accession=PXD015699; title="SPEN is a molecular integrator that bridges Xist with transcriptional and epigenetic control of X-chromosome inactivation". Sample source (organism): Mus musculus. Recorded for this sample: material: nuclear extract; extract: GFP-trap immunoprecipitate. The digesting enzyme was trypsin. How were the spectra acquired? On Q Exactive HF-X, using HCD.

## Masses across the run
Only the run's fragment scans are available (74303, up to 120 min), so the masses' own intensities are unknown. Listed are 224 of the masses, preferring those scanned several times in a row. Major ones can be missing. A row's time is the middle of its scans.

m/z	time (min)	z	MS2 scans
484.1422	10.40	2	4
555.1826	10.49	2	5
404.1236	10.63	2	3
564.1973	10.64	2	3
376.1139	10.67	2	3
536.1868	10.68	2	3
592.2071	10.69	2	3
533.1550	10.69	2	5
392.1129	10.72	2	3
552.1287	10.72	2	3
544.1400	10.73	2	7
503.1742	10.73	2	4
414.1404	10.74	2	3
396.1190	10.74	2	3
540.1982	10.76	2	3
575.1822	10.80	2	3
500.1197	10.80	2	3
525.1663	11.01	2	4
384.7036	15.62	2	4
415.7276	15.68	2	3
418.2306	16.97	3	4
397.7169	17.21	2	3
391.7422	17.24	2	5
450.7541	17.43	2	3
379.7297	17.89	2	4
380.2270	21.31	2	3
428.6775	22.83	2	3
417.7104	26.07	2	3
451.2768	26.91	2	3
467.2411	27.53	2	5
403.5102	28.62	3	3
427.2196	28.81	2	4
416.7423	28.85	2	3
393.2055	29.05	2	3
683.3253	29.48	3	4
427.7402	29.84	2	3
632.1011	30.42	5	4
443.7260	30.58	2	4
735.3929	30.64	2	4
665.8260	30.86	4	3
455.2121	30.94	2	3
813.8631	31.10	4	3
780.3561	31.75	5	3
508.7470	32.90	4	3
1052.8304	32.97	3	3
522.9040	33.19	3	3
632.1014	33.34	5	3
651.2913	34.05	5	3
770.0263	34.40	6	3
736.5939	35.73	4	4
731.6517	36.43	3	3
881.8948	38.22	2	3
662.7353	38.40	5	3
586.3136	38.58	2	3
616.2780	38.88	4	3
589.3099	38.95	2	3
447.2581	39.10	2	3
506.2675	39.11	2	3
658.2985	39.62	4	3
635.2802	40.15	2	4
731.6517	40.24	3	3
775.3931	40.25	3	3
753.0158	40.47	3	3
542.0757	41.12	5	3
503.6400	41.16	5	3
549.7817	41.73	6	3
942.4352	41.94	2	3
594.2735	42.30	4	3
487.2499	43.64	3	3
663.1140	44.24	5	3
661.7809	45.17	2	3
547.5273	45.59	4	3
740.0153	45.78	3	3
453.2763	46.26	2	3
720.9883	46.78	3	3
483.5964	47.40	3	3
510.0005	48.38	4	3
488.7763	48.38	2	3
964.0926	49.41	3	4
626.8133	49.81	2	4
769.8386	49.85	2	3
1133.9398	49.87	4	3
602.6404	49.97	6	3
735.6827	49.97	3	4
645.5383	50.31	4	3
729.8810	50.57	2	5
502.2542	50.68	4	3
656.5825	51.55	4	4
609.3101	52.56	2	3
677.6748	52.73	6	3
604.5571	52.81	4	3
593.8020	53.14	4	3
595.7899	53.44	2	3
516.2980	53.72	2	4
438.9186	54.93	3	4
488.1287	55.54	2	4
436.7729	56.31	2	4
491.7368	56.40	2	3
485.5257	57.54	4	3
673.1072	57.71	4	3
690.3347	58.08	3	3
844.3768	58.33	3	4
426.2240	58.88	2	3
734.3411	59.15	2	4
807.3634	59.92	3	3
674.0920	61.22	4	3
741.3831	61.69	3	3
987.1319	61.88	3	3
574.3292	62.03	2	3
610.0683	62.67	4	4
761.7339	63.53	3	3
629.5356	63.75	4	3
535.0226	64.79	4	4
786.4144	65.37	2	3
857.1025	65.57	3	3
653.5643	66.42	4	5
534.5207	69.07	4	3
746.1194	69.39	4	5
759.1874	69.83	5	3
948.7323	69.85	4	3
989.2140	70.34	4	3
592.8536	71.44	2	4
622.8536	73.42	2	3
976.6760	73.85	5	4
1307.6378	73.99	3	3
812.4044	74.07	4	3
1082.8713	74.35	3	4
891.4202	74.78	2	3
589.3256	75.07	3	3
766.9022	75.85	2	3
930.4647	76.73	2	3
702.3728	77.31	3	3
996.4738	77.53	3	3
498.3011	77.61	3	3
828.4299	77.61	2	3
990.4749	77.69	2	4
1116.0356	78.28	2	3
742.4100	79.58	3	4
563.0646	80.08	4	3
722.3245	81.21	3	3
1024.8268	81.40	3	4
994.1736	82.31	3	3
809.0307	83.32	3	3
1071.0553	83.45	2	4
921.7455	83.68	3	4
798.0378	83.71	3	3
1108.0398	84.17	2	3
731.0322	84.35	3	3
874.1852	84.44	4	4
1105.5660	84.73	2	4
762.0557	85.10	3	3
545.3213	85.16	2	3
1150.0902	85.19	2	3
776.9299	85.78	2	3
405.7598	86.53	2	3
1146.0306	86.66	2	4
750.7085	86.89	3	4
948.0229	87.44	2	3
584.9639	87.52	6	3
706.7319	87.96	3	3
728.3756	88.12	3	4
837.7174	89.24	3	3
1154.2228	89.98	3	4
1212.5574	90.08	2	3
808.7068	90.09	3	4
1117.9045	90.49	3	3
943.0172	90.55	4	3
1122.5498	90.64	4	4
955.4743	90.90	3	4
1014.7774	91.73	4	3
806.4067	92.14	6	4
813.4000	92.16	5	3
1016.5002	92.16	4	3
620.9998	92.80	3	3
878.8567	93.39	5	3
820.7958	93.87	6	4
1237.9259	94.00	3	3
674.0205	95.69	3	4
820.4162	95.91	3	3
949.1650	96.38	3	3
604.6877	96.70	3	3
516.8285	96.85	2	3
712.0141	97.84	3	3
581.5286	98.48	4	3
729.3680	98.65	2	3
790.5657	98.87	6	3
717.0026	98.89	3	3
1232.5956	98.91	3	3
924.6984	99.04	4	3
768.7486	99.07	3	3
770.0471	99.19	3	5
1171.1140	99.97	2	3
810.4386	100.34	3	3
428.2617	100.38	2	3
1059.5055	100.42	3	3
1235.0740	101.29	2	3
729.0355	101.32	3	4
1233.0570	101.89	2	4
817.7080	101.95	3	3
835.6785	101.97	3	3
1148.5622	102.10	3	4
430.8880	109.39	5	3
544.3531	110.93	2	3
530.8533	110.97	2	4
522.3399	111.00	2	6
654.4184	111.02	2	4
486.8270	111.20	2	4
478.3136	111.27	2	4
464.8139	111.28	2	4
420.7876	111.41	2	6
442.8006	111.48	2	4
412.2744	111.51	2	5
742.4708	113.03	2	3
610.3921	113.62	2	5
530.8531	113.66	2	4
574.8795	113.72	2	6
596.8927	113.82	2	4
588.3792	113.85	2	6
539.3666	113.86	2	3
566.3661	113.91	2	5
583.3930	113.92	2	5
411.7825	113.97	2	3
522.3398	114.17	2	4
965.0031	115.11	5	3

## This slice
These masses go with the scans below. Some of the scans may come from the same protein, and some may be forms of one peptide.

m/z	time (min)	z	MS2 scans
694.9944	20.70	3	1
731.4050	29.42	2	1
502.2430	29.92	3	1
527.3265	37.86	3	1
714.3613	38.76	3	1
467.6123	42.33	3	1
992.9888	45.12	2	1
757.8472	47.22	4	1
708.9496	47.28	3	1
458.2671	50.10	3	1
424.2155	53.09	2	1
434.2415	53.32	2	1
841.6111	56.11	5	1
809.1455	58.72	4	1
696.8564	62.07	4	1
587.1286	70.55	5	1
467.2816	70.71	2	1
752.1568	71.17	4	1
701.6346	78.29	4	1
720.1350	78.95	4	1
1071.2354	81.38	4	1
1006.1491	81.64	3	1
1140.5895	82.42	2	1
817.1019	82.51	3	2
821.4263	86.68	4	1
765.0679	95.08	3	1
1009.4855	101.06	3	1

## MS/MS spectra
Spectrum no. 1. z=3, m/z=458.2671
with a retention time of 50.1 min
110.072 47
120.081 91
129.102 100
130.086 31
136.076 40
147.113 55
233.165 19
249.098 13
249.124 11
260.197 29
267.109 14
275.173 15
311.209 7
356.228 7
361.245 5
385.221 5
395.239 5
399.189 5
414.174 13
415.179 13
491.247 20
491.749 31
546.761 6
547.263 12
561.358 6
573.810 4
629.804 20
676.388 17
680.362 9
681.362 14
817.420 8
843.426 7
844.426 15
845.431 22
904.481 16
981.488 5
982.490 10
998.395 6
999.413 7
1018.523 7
Fragment matches:
y1 147.11
y2 260.20
y3 361.25
y5 561.36
y6 676.39
y8 904.48
y9 1018.52
y10++ 573.81
y1-H2O 129.10
y1-NH3 130.09
b5-NH3++ 275.17
int IKN 356.23
Rank 1: IIKNPMDLSTIK - 99%
Protein: Transcription intermediary factor 1-alpha (Trim24, Q64127)

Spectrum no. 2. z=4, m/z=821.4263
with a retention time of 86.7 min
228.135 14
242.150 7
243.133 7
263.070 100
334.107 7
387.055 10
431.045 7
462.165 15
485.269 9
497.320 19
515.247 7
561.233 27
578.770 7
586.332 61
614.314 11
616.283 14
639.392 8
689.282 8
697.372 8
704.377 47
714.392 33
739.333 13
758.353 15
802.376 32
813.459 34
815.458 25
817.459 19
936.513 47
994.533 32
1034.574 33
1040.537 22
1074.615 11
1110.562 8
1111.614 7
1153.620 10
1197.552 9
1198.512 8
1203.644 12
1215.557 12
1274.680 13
Fragment matches:
y6 704.38
y7 817.46
y9 1074.62
y10 1203.64
y11 1274.68
y14++ 815.46
y16++ 936.51
y18++ 1034.57
b11 1215.56
b19++ 1040.54
b11-H2O 1197.55
b11-NH3 1198.51
Rank 1: EDDQKPLTSSNPVLELELAEEKLPMTLSR - 90%
Protein: Pre-mRNA-splicing factor 18 (Prpf18, Q8BM39)

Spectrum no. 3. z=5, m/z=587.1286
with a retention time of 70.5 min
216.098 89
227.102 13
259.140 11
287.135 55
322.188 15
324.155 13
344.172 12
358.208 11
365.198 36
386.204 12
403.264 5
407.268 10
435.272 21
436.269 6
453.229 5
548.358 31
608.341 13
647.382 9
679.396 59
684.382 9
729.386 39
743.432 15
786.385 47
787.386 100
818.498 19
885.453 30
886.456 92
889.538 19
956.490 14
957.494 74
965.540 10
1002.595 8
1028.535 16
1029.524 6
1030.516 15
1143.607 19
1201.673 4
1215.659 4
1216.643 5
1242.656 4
Fragment matches:
y3 403.26
y6 729.39
y6++ 365.20
y9 1030.52
y9+++ 344.17
y10 1143.61
y11 1242.66
y17++ 965.54
b3 322.19
b4 435.27
b5 548.36
b6 679.40
int PPE 324.16
Rank 1: LHALLMPPEPIIINHVISVDPNDQKK - 90%
Protein: SWI/SNF-related matrix-associated actin-dependent regulator of chromatin subfamily D member 1 (Smarcd1, Q61466)
Likely also present: SGAAVCEFFLK, 2+, precursor 586.29. Ions: b3 216.10, b4 287.14, b5 386.20, y3 407.27, y6 786.39, y7 885.45, y8 956.49

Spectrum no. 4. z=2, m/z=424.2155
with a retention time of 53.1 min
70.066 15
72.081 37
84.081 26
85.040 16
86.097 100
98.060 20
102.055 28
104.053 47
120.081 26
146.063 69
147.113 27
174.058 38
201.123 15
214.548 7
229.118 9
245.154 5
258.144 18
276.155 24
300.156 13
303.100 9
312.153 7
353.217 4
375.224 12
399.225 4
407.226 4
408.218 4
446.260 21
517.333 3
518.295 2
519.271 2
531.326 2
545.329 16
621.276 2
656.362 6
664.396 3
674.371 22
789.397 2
Fragment matches:
y1 147.11
y2 276.16
y3 375.22
y4 446.26
y5 545.33
y6 674.37
b1 174.06
b2 303.10
y2-H2O 258.14
y6-H2O 656.36
a1 146.06
int EV-CO 201.12
int EV 229.12
int EVA 300.16
int EVAV 399.23
immonium V 72.08
immonium K-NH3 84.08
immonium E 102.06
immonium M 104.05
Rank 1: [Acetyl]-MEVAVEK - 99%
Protein: Transcription intermediary factor 1-alpha (Trim24, Q64127)

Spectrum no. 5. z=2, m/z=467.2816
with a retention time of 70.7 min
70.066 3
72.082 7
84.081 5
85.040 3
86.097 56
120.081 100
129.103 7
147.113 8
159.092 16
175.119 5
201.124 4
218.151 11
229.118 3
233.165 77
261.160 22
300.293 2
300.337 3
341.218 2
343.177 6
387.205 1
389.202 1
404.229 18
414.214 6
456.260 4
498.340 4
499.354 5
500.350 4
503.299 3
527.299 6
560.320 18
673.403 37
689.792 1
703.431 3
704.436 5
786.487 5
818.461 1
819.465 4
Fragment matches:
y1 147.11
y2 218.15
y3 404.23
y4 503.30
y5 560.32
y6 673.40
y7 786.49
b2 261.16
y1-H2O 129.10
y2-NH3 201.12
y3-NH3 387.21
a2 233.17
int GVW 343.18
int GVWA 414.21
int LGVW 456.26
immonium V 72.08
immonium K-NH3 84.08
immonium L/I 86.10
immonium F 120.08
immonium W 159.09
Rank 1: FLLGVWAK - 99%
Protein: Pre-mRNA-splicing factor 18 (Prpf18, Q8BM39)

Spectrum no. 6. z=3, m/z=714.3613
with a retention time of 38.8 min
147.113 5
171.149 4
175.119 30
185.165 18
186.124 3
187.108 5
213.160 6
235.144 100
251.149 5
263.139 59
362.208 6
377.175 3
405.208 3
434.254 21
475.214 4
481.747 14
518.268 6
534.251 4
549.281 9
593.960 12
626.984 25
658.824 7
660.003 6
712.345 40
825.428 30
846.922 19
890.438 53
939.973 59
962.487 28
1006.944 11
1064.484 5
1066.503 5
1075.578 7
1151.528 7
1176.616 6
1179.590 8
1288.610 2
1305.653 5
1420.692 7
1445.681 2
Fragment matches:
y1 175.12
y3 434.25
y4 549.28
y5 712.35
y6 825.43
y7 962.49
y7++ 481.75
y8 1075.58
y9 1176.62
y10 1305.65
y11 1420.69
y14++ 846.92
y15++ 890.44
y15+++ 593.96
y16++ 939.97
y16+++ 626.98
y17+++ 660.00
b2 263.14
b3 362.21
b10 1066.50
b11 1179.59
b12++ 658.82
a2 235.14
int VS 187.11
int IH 251.15
Rank 1: YVVSGSKDETIHIYDMKR - 99%
Protein: p21-activated protein kinase-interacting protein 1 (Pak1ip1, Q9DCE5)

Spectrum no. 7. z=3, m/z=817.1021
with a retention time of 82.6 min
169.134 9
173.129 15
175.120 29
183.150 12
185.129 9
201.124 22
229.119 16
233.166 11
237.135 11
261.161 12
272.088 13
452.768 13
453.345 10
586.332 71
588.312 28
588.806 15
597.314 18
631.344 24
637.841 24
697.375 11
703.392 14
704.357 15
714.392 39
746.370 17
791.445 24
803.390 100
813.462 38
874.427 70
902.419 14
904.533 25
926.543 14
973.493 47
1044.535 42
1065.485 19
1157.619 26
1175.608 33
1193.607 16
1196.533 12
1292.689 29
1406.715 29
Fragment matches:
y1 175.12
y5 631.34
y6 746.37
y7 803.39
y8 874.43
y9 973.49
y10 1044.54
y11 1157.62
b7 791.45
b8 904.53
b8++ 452.77
b11 1193.61
b11++ 597.31
b12 1292.69
b13++ 703.39
b11-H2O 1175.61
b11-H2O++ 588.31
b11-NH3++ 588.81
b12-H2O++ 637.84
int IS-CO 173.13
int LA 185.13
int IS 201.12
int EV 229.12
int FL-CO 233.17
int FL 261.16
Rank 1: RISSVTFLSDSVLAVAGDEEVVR - 99%
Protein: p21-activated protein kinase-interacting protein 1 (Pak1ip1, Q9DCE5)

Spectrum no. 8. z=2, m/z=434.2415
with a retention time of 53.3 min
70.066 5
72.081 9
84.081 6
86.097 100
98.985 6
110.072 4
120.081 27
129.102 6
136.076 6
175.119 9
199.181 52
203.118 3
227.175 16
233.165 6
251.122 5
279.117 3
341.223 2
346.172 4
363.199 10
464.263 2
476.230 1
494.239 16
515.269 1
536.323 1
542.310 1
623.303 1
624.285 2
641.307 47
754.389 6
Fragment matches:
y1 175.12
y3 363.20
y4 494.24
y5 641.31
y6 754.39
b2 227.18
y3-NH3 346.17
y4-H2O 476.23
y5-H2O 623.30
y5-NH3 624.29
a2 199.18
int FM-CO 251.12
int FM 279.12
immonium L/I 86.10
immonium F 120.08
Rank 1: LLFMTSR - 99%
Protein: Integrator complex subunit 3 (Ints3, Q7TPD0)

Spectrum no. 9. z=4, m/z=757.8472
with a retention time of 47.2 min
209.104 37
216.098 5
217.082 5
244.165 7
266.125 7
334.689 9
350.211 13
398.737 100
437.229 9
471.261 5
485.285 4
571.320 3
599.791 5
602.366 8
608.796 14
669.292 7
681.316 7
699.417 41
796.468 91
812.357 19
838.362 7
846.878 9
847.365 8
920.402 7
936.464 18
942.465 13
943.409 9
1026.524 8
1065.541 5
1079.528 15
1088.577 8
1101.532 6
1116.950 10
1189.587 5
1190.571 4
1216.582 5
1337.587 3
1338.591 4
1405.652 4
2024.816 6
Fragment matches:
y5 602.37
y6 699.42
y6++ 350.21
y7 796.47
y7++ 398.74
y9 1026.52
y10 1189.59
y12 1405.65
b2 209.10
b3 266.13
b7 681.32
b8 812.36
b13 1337.59
b13++ 669.29
b18++ 920.40
b21++ 1116.95
b17-H2O++ 846.88
b17-NH3++ 847.37
int SQ 216.10
int SE 217.08
b13 isotope 1338.59
Rank 1: AHGGPNFMMHSGISQASEYDDPPGLREK - 90%
Protein: CCR4-NOT transcription complex subunit 1 (Cnot1, Q6ZQ08)

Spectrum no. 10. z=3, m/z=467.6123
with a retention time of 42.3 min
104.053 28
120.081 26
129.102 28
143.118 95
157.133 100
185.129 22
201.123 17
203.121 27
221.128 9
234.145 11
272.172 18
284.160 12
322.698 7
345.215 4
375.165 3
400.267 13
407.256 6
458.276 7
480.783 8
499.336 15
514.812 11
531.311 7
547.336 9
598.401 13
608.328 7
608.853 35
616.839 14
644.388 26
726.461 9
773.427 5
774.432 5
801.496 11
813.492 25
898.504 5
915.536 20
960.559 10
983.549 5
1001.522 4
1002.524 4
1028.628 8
Fragment matches:
y2 234.15
y7 801.50
y8 915.54
y8++ 458.28
y9 1028.63
y9++ 514.81
y11++ 608.85
b2 185.13
y1-H2O 129.10
y6-H2O 726.46
y8-NH3 898.50
a2 157.13
Rank 1: AISTLNGLRLQSK - 90%
Protein: ELAV-like protein 1 (Elavl1, P70372)
Likely also present: MVEMQKDPMEPPRFK, 4+, precursor 466.48. Ions: y4 547.34, y5 644.39, y6 773.43, y8 1001.52

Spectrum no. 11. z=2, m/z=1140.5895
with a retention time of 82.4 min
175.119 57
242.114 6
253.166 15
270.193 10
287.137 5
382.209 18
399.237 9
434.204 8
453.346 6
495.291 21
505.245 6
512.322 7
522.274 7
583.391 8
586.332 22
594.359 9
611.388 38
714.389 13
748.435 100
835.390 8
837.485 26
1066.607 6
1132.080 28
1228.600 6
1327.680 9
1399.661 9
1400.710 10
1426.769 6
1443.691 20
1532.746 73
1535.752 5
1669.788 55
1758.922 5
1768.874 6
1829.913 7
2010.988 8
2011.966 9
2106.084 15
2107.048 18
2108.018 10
Fragment matches:
y1 175.12
y4 522.27
y6 748.44
y10 1228.60
y12 1443.69
y14 1669.79
y14++ 835.39
y15 1768.87
y17 2010.99
b2 270.19
b3 399.24
b4 512.32
b5 611.39
b7 837.49
b13 1532.75
b15 1758.92
b18 2106.08
y2-NH3 287.14
y3-NH3 434.20
y4-NH3 505.25
b2-NH3 253.17
b3-NH3 382.21
b4-NH3 495.29
b5-NH3 594.36
b12-NH3 1400.71
a5 583.39
p-NH3++ 1132.08
Rank 1: IRELVPESQAYMDLLAFER - 99%
Protein: SWI/SNF-related matrix-associated actin-dependent regulator of chromatin subfamily D member 1 (Smarcd1, Q61466) (or a close relative)

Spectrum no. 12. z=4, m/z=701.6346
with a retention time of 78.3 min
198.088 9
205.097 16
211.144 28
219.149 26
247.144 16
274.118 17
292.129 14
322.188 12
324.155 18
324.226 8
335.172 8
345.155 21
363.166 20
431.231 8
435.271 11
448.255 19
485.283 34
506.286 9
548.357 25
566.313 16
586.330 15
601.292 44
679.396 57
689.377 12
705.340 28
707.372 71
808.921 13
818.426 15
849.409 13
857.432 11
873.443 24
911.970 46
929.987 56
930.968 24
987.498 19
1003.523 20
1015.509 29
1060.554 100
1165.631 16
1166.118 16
Against scan 3, this peptide measures about 128.10 Da lighter. Shared peaks include that scan's b3, b4, b5 and b6. Moved by the same mass: that scan's y6 to 601.29 (y5 here), y10 to 1015.51 (y9 here).
Fragment matches:
y5 601.29
y9 1015.51
b3 322.19
b4 435.27
b5 548.36
b6 679.40
Rank 1: LHALLMPPEPIIINHVISVDPNDQK - 90%
Protein: SWI/SNF-related matrix-associated actin-dependent regulator of chromatin subfamily D member 1 (Smarcd1, Q61466)

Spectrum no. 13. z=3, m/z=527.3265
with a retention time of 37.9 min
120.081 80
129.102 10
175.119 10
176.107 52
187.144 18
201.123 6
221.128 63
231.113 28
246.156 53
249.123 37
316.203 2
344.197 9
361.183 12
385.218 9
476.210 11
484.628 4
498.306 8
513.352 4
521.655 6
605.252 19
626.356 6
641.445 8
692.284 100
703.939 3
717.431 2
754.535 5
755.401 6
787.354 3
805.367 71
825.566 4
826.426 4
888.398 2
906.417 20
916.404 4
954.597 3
Fragment matches:
y4 513.35
y5 641.45
y6 754.54
y7 825.57
y8 954.60
b3 385.22
b4 498.31
b5 626.36
b6 755.40
b7 826.43
b12++ 717.43
y1-H2O 129.10
p-NH3+++ 521.66
Rank 1: RLDIQEALKRPIK - 90%
Protein: SWI/SNF-related matrix-associated actin-dependent regulator of chromatin subfamily D member 1 (Smarcd1, Q61466)

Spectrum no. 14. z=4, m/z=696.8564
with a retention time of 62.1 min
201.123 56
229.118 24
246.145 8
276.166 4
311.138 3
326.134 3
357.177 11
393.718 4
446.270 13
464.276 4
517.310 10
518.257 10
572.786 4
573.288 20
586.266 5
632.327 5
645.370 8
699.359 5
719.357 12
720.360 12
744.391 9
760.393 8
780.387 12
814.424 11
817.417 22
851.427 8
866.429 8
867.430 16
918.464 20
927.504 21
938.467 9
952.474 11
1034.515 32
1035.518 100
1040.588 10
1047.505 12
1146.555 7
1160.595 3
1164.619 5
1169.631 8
Fragment matches:
y7 780.39
y8 851.43
y9 952.47
y11 1164.62
b9 1035.52
b9++ 518.26
b15++ 867.43
y10-NH3 1034.52
y14-H2O++ 760.39
y16-H2O++ 866.43
int PDHHVL 699.36
Rank 1: VKDMVSFEVPDHHVLVTASNDGFIK - 90%
Protein: p21-activated protein kinase-interacting protein 1 (Pak1ip1, Q9DCE5)
Likely also present: AAGPDRFVLLETGDQAGITR, 3+, precursor 696.37. Ions: y2 276.17, y4 446.27, y5 517.31, y6 645.37, b8 814.42, y8 817.42, y9 918.46, b9 927.50, b10 1040.59, y10 1047.51, y11 1160.60, b11 1169.63

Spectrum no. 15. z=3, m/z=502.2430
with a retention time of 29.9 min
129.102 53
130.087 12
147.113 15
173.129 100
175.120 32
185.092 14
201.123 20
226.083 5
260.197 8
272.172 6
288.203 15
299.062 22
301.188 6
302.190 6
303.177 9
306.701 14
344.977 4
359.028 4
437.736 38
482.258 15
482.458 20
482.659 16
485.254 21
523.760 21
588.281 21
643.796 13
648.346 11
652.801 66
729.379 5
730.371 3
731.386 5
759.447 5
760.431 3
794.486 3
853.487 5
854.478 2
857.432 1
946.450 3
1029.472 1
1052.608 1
Fragment matches:
y1 175.12
y2 272.17
y8++ 437.74
y10++ 523.76
y11++ 588.28
y12++ 652.80
b2 201.12
y6-NH3 729.38
y8-NH3 857.43
y12-H2O++ 643.80
a2 173.13
Rank 1: SIEEGDGAFGRNPR - 90%
Protein: GRB10-interacting GYF protein 1 (Gigyf1, Q99MR1)

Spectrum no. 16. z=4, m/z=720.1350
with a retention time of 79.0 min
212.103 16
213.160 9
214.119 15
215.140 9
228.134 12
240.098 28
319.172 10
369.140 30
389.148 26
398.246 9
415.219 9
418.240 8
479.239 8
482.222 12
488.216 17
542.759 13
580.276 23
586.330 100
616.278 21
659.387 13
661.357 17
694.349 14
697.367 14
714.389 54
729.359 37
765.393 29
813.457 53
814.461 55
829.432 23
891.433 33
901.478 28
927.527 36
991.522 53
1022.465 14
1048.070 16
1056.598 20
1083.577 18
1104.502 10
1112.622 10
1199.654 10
Fragment matches:
y3 319.17
y4 418.24
y6 659.39
y9 1056.60
y11++ 661.36
y16++ 991.52
y17++ 1048.07
y18++ 1083.58
y15-NH3++ 901.48
b2-NH3 240.10
b3-NH3 369.14
b4-NH3 482.22
b7-H2O 694.35
b8-H2O 765.39
int AAA 214.12
Rank 1: QQELAAAALYQQLQHQHFLQLVGSR - 90%
Protein: GRB10-interacting GYF protein 1 (Gigyf1, Q99MR1)

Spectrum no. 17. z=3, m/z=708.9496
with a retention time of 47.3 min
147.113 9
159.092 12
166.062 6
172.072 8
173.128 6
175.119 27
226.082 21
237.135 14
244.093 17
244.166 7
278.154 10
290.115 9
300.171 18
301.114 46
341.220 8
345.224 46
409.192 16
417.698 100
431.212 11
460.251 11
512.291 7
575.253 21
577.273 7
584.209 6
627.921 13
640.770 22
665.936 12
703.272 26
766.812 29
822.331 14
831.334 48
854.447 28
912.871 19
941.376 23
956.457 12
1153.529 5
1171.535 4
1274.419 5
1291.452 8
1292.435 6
Fragment matches:
y1 175.12
y3 345.22
y4 460.25
y7++ 417.70
y10++ 575.25
y11++ 640.77
y13++ 766.81
y14++ 831.33
y15++ 912.87
y16++ 941.38
y16+++ 627.92
y17+++ 665.94
b2 244.09
b3 301.11
b11 1291.45
y14-H2O++ 822.33
b2-H2O 226.08
b11-NH3 1274.42
p-NH3+++ 703.27
int NG 172.07
Rank 1: [Acetyl]-SNGYEDHMAEDCRDDIGR - 99%
Protein: ELAV-like protein 1 (Elavl1, P70372)

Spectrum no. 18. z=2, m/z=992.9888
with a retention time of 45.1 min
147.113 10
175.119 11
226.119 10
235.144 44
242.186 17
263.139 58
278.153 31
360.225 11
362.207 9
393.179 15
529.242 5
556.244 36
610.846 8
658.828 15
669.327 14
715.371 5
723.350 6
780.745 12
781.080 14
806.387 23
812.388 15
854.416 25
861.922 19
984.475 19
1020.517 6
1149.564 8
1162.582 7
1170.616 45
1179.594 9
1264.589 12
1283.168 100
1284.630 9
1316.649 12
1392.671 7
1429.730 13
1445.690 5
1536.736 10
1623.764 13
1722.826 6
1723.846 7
Relative to scan 6, the neutral mass is about 156.10 Da lighter. The peaks in common include scan 6's b2, b3, b11 and b12++. Moved by the same mass: scan 6's y3 to 278.15 (y2 here), y4 to 393.18 (y3 here), y5 to 556.24 (y4 here), y6 to 669.33 (y5 here), y7 to 806.39 (y6 here).
Fragment matches:
y1 147.11
y2 278.15
y3 393.18
y4 556.24
y5 669.33
y6 806.39
y8 1020.52
y9 1149.56
y10 1264.59
y11 1392.67
y13 1536.74
y14 1623.76
y14++ 812.39
y15 1722.83
y15++ 861.92
b2 263.14
b3 362.21
b11 1179.59
b12 1316.65
b12++ 658.83
b13 1429.73
b13++ 715.37
b15++ 854.42
a2 235.14
p-NH3++ 984.48
int HIYD 529.24
Rank 1: YVVSGSKDETIHIYDMK - 99%
Protein: p21-activated protein kinase-interacting protein 1 (Pak1ip1, Q9DCE5)

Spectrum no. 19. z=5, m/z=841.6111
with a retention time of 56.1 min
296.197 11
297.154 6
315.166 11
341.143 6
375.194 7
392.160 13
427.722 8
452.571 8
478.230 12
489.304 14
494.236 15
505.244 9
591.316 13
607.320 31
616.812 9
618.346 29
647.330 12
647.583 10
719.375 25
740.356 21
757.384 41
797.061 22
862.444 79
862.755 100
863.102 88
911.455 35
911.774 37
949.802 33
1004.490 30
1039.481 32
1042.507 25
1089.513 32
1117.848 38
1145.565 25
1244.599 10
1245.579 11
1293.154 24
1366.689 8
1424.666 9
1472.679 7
Fragment matches:
y10++ 616.81
y17++ 1039.48
y20+++ 797.06
y22++ 1293.15
y22+++ 862.44
y23++ 1366.69
y23+++ 911.46
y24+++ 949.80
b7 757.38
b8++ 427.72
b13 1472.68
b7-NH3 740.36
int PVV 296.20
int PEN 341.14
Rank 1: IKQENSGPPENYDFPVVIVKQESDEESRPQNTNYPR - 90%
Protein: Transcription intermediary factor 1-alpha (Trim24, Q64127)

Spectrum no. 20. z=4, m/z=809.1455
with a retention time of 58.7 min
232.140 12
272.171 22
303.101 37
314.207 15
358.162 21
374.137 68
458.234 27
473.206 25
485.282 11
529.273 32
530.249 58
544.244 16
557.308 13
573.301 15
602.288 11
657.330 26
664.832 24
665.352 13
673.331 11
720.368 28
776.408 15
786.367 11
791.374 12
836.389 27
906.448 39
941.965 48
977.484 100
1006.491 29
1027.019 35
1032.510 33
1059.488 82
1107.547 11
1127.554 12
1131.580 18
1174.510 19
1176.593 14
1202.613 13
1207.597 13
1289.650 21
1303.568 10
Fragment matches:
y2 232.14
y4 458.23
y5 529.27
y6 657.33
y12++ 664.83
b5 573.30
b6 720.37
b15+++ 602.29
b21++ 1207.60
Rank 1: RDTSLFPFEKEGPHYTPPISNYQAPEGR - 90%
Protein: Large ribosomal subunit protein mL40 (Mrpl40, Q9Z2Q5)
Likely also present: TNLSAVVAAQSNWEK, 2+, precursor 809.42. Ions: y9 1032.51, y10 1131.58, y11 1202.61, y12 1289.65

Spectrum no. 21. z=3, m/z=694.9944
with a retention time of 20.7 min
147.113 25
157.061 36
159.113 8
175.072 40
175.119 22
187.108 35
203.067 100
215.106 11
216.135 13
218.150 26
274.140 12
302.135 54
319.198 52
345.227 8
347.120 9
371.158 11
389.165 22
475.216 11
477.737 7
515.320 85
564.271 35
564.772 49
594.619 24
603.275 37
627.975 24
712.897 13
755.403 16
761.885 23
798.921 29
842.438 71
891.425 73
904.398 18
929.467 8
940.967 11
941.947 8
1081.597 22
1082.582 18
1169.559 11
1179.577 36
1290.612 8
Fragment matches:
y1 147.11
y2 218.15
y3 319.20
y5 515.32
y11 1179.58
y14++ 761.89
y17++ 891.43
y17+++ 594.62
y18++ 940.97
b2 203.07
b3 302.14
b4 389.17
b9 904.40
y8-H3PO4 755.40
y11-H3PO4 1081.60
y12-NH3 1290.61
y14-H3PO4++ 712.90
y16-H3PO4++ 798.92
y17-H3PO4++ 842.44
b4-H2O 371.16
a2 175.07
a3 274.14
int VS-CO 159.11
int VS 187.11
int SK 216.14
int SGDS 347.12
Rank 1: SDVSGDSKQPTKGNS[Phospho]PVTAK - 98%
Protein: p21-activated protein kinase-interacting protein 1 (Pak1ip1, Q9DCE5)

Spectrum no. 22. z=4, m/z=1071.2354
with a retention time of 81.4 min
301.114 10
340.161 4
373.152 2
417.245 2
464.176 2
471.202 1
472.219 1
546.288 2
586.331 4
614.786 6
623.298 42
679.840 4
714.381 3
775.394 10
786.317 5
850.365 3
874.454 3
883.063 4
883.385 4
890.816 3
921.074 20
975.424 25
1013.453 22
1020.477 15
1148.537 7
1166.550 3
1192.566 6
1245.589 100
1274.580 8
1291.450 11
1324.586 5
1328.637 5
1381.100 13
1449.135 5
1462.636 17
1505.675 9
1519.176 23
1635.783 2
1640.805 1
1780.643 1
Fragment matches:
y3 417.25
y4 546.29
y6 775.39
y8 1020.48
y9 1148.54
y10 1245.59
y10++ 623.30
y11++ 679.84
y13 1635.78
b3 301.11
b4 464.18
b11 1291.45
b15++ 890.82
b23+++ 883.06
b24++ 1381.10
b24+++ 921.07
b25++ 1462.64
b25+++ 975.42
b26++ 1519.18
y10-NH3++ 614.79
int PQN 340.16
int PQNM 471.20
Rank 1: [Acetyl]-SNGYEDHMAEDCRDDIGRTNLIVNYLPQNMTQEELR - 35%
Protein: ELAV-like protein 1 (Elavl1, P70372), if the peptide is right

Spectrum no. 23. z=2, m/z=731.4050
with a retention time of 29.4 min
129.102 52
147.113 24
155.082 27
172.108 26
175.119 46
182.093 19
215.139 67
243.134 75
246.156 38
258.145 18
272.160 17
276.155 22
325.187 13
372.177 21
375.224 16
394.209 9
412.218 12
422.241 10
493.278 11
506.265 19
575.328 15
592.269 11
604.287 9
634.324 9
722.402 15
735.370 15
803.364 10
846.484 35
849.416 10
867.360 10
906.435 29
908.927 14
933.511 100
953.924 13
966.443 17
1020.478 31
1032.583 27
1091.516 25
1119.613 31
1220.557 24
Fragment matches:
y1 175.12
y5 575.33
y8 846.48
y9 933.51
y10 1032.58
y11 1119.61
b3 272.16
b4-H2O 325.19
b5-H2O 412.22
p-H2O++ 722.40
int ASV 258.15
Rank 1: LGTASVSGTITNGKR - 99%
Protein: p21-activated protein kinase-interacting protein 1 (Pak1ip1, Q9DCE5)

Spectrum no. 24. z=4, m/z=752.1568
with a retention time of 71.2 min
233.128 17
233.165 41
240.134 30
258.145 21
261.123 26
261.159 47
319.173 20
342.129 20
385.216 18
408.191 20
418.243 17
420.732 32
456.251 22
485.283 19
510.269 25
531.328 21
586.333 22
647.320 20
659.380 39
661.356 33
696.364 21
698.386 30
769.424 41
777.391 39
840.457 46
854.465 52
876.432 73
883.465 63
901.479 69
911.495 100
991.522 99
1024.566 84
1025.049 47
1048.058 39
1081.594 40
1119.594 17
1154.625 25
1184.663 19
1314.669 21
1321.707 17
Against scan 16, the neutral mass is about 128.09 Da heavier. Recurring here: that scan's y3, y4, y6, y11++, y16++ and y17++. Shifted by that mass: scan 16's y9 to 1184.66 (y10 here).
Fragment matches:
y3 319.17
y4 418.24
y5 531.33
y6 659.38
y10 1184.66
y11 1321.71
y11++ 661.36
y16++ 991.52
y17++ 1048.06
y20++ 1154.63
b3 385.22
b6 698.39
b7 769.42
b8 840.46
b8++ 420.73
b9 911.50
b9++ 456.25
b10 1024.57
b18+++ 696.36
y15-NH3++ 901.48
b2-NH3 240.13
int FL-CO 233.17
int FL 261.16
Rank 1: KQQELAAAALYQQLQHQHFLQLVGSR - 99%
Protein: GRB10-interacting GYF protein 1 (Gigyf1, Q99MR1)

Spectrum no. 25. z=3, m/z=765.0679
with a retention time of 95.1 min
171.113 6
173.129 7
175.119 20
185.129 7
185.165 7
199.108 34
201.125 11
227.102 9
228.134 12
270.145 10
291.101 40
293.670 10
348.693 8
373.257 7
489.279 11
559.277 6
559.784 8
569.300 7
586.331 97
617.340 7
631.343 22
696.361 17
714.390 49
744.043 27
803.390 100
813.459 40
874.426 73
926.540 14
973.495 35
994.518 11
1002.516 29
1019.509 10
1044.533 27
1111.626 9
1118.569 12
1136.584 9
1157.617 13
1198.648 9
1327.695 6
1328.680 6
Relative to scan 7, this peptide measures about 156.10 Da lighter. The peaks in common include scan 7's y1, y5, y7, y8, y9, y10 and y11. Shifted by that mass: that scan's b12 to 1136.58 (b11 here).
Fragment matches:
y1 175.12
y3 373.26
y5 631.34
y7 803.39
y8 874.43
y9 973.50
y10 1044.53
y11 1157.62
b2 201.13
b11 1136.58
y19-H2O++ 994.52
b3-H2O 270.15
b10-H2O 1019.51
b11-H2O 1118.57
a2 173.13
int AV 171.11
int LA 185.13
int VAG 228.13
Rank 1: ISSVTFLSDSVLAVAGDEEVVR - 90%
Protein: p21-activated protein kinase-interacting protein 1 (Pak1ip1, Q9DCE5)

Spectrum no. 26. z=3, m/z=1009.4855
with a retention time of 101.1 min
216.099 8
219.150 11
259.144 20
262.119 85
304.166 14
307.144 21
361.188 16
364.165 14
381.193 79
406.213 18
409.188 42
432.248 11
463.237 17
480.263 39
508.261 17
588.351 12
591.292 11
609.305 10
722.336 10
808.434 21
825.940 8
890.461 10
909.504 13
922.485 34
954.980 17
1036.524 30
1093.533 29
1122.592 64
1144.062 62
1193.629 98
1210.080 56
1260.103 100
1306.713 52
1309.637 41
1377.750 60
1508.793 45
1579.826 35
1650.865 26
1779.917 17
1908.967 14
Fragment matches:
y4 432.25
y5 588.35
y7 808.43
y8 922.49
y10 1122.59
y11 1193.63
y12 1306.71
y13 1377.75
y14 1508.79
y15 1579.83
y16 1650.87
y16++ 825.94
y17 1779.92
y17++ 890.46
y18 1908.97
y18++ 954.98
y19++ 1036.52
y20++ 1093.53
y21++ 1144.06
y23++ 1260.10
y24++ 1309.64
b3 262.12
b4 409.19
b5 508.26
b6 609.31
b6-H2O 591.29
b7-H2O 722.34
a4 381.19
a5 480.26
int TN 216.10
int GFV 304.17
Rank 1: GFGFVTMTNYEEAAMAIASLNGYRLGDK - 99%
Protein: ELAV-like protein 1 (Elavl1, P70372)

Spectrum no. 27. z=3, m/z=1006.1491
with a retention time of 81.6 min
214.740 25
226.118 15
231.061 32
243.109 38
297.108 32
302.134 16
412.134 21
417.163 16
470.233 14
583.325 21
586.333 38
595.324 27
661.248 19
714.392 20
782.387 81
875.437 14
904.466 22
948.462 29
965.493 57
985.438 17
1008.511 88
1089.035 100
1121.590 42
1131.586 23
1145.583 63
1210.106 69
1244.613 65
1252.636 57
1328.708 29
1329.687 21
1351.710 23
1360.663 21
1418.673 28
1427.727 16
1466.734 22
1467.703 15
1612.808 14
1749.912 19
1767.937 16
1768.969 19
Fragment matches: no ion series assigned
Rank 1: no reliable match

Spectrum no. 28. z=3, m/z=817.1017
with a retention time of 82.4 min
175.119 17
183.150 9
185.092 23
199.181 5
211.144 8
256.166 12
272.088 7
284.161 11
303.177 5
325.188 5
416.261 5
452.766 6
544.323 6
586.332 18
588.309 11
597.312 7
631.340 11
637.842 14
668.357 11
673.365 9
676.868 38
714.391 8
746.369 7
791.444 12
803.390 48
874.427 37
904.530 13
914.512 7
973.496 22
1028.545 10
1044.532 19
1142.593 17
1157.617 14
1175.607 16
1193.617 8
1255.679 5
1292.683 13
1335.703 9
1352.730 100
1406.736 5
Same precursor as scan 7 and at about the same time. The peaks in common include that scan's y1, y5, y6, y7, y8, y9, y10 and y11.
Fragment matches:
y1 175.12
y5 631.34
y6 746.37
y7 803.39
y8 874.43
y9 973.50
y10 1044.53
y11 1157.62
b7 791.44
b8 904.53
b8++ 452.77
b11 1193.62
b11++ 597.31
b12 1292.68
b11-H2O 1175.61
b11-H2O++ 588.31
b12-H2O++ 637.84
Rank 1: RISSVTFLSDSVLAVAGDEEVVR - 99%
Protein: p21-activated protein kinase-interacting protein 1 (Pak1ip1, Q9DCE5)

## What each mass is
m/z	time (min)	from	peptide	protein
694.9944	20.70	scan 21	SDVSGDSKQPTKGNS[Phospho]PVTAK	Pak1ip1
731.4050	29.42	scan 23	LGTASVSGTITNGKR	Pak1ip1
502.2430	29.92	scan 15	SIEEGDGAFGRNPR	Gigyf1
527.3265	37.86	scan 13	RLDIQEALKRPIK	Smarcd1
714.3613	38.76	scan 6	YVVSGSKDETIHIYDMKR	Pak1ip1
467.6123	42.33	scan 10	AISTLNGLRLQSK	Elavl1
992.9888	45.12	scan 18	YVVSGSKDETIHIYDMK	Pak1ip1
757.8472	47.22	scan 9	AHGGPNFMMHSGISQASEYDDPPGLREK	Cnot1
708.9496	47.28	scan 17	[Acetyl]-SNGYEDHMAEDCRDDIGR	Elavl1
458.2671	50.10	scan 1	IIKNPMDLSTIK	Trim24
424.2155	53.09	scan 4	[Acetyl]-MEVAVEK	Trim24
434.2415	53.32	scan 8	LLFMTSR	Ints3
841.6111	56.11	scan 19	IKQENSGPPENYDFPVVIVKQESDEESRPQNTNYPR	Trim24
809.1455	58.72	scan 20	RDTSLFPFEKEGPHYTPPISNYQAPEGR	Mrpl40
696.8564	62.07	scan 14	VKDMVSFEVPDHHVLVTASNDGFIK	Pak1ip1
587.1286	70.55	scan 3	LHALLMPPEPIIINHVISVDPNDQKK	Smarcd1
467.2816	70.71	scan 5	FLLGVWAK	Prpf18
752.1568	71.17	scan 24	KQQELAAAALYQQLQHQHFLQLVGSR	Gigyf1
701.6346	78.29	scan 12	LHALLMPPEPIIINHVISVDPNDQK	Smarcd1
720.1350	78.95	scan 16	QQELAAAALYQQLQHQHFLQLVGSR	Gigyf1
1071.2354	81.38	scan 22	[Acetyl]-SNGYEDHMAEDCRDDIGRTNLIVNYLPQNMTQEELR (only a guess)	Elavl1, if the peptide is right
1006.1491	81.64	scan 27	unlabelled	-
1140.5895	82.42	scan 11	IRELVPESQAYMDLLAFER	Smarcd1 (or a close relative)
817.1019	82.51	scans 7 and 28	RISSVTFLSDSVLAVAGDEEVVR	Pak1ip1
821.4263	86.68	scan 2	EDDQKPLTSSNPVLELELAEEKLPMTLSR	Prpf18
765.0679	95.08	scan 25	ISSVTFLSDSVLAVAGDEEVVR	Pak1ip1
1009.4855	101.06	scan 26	GFGFVTMTNYEEAAMAIASLNGYRLGDK	Elavl1

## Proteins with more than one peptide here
- Scans 1, 4 and 19: 3 peptides of Transcription intermediary factor 1-alpha (Trim24, Q64127). These scans cover residues 1-7, 723-758 and 939-950 of its 1051 residues.
- Scans 2 and 5: 2 peptides of Pre-mRNA-splicing factor 18 (Prpf18, Q8BM39). These scans cover residues 53-81 and 194-201 of its 342 residues.
- Scans 3, 11, 12 and 13: 4 peptides of SWI/SNF-related matrix-associated actin-dependent regulator of chromatin subfamily D member 1 (Smarcd1, Q61466). These scans cover residues 137-155, 165-177 and 361-386 of its 515 residues. 1 of the peptides could also come from a close relative.
- Scans 6, 7, 14, 18, 21, 23, 25 and 28: 7 peptides of p21-activated protein kinase-interacting protein 1 (Pak1ip1, Q9DCE5). These scans cover residues 54-71, 192-228, 248-272 and 347-366 of its 382 residues.
- Scans 10, 17 and 26: 3 peptides of ELAV-like protein 1 (Elavl1, P70372). These scans cover residues 2-19, 77-89 and 286-313 of its 326 residues. Scan 22 may belong here too.
- Scans 15, 16 and 24: 3 peptides of GRB10-interacting GYF protein 1 (Gigyf1, Q99MR1). These scans cover residues 137-150 and 555-580 of its 1044 residues.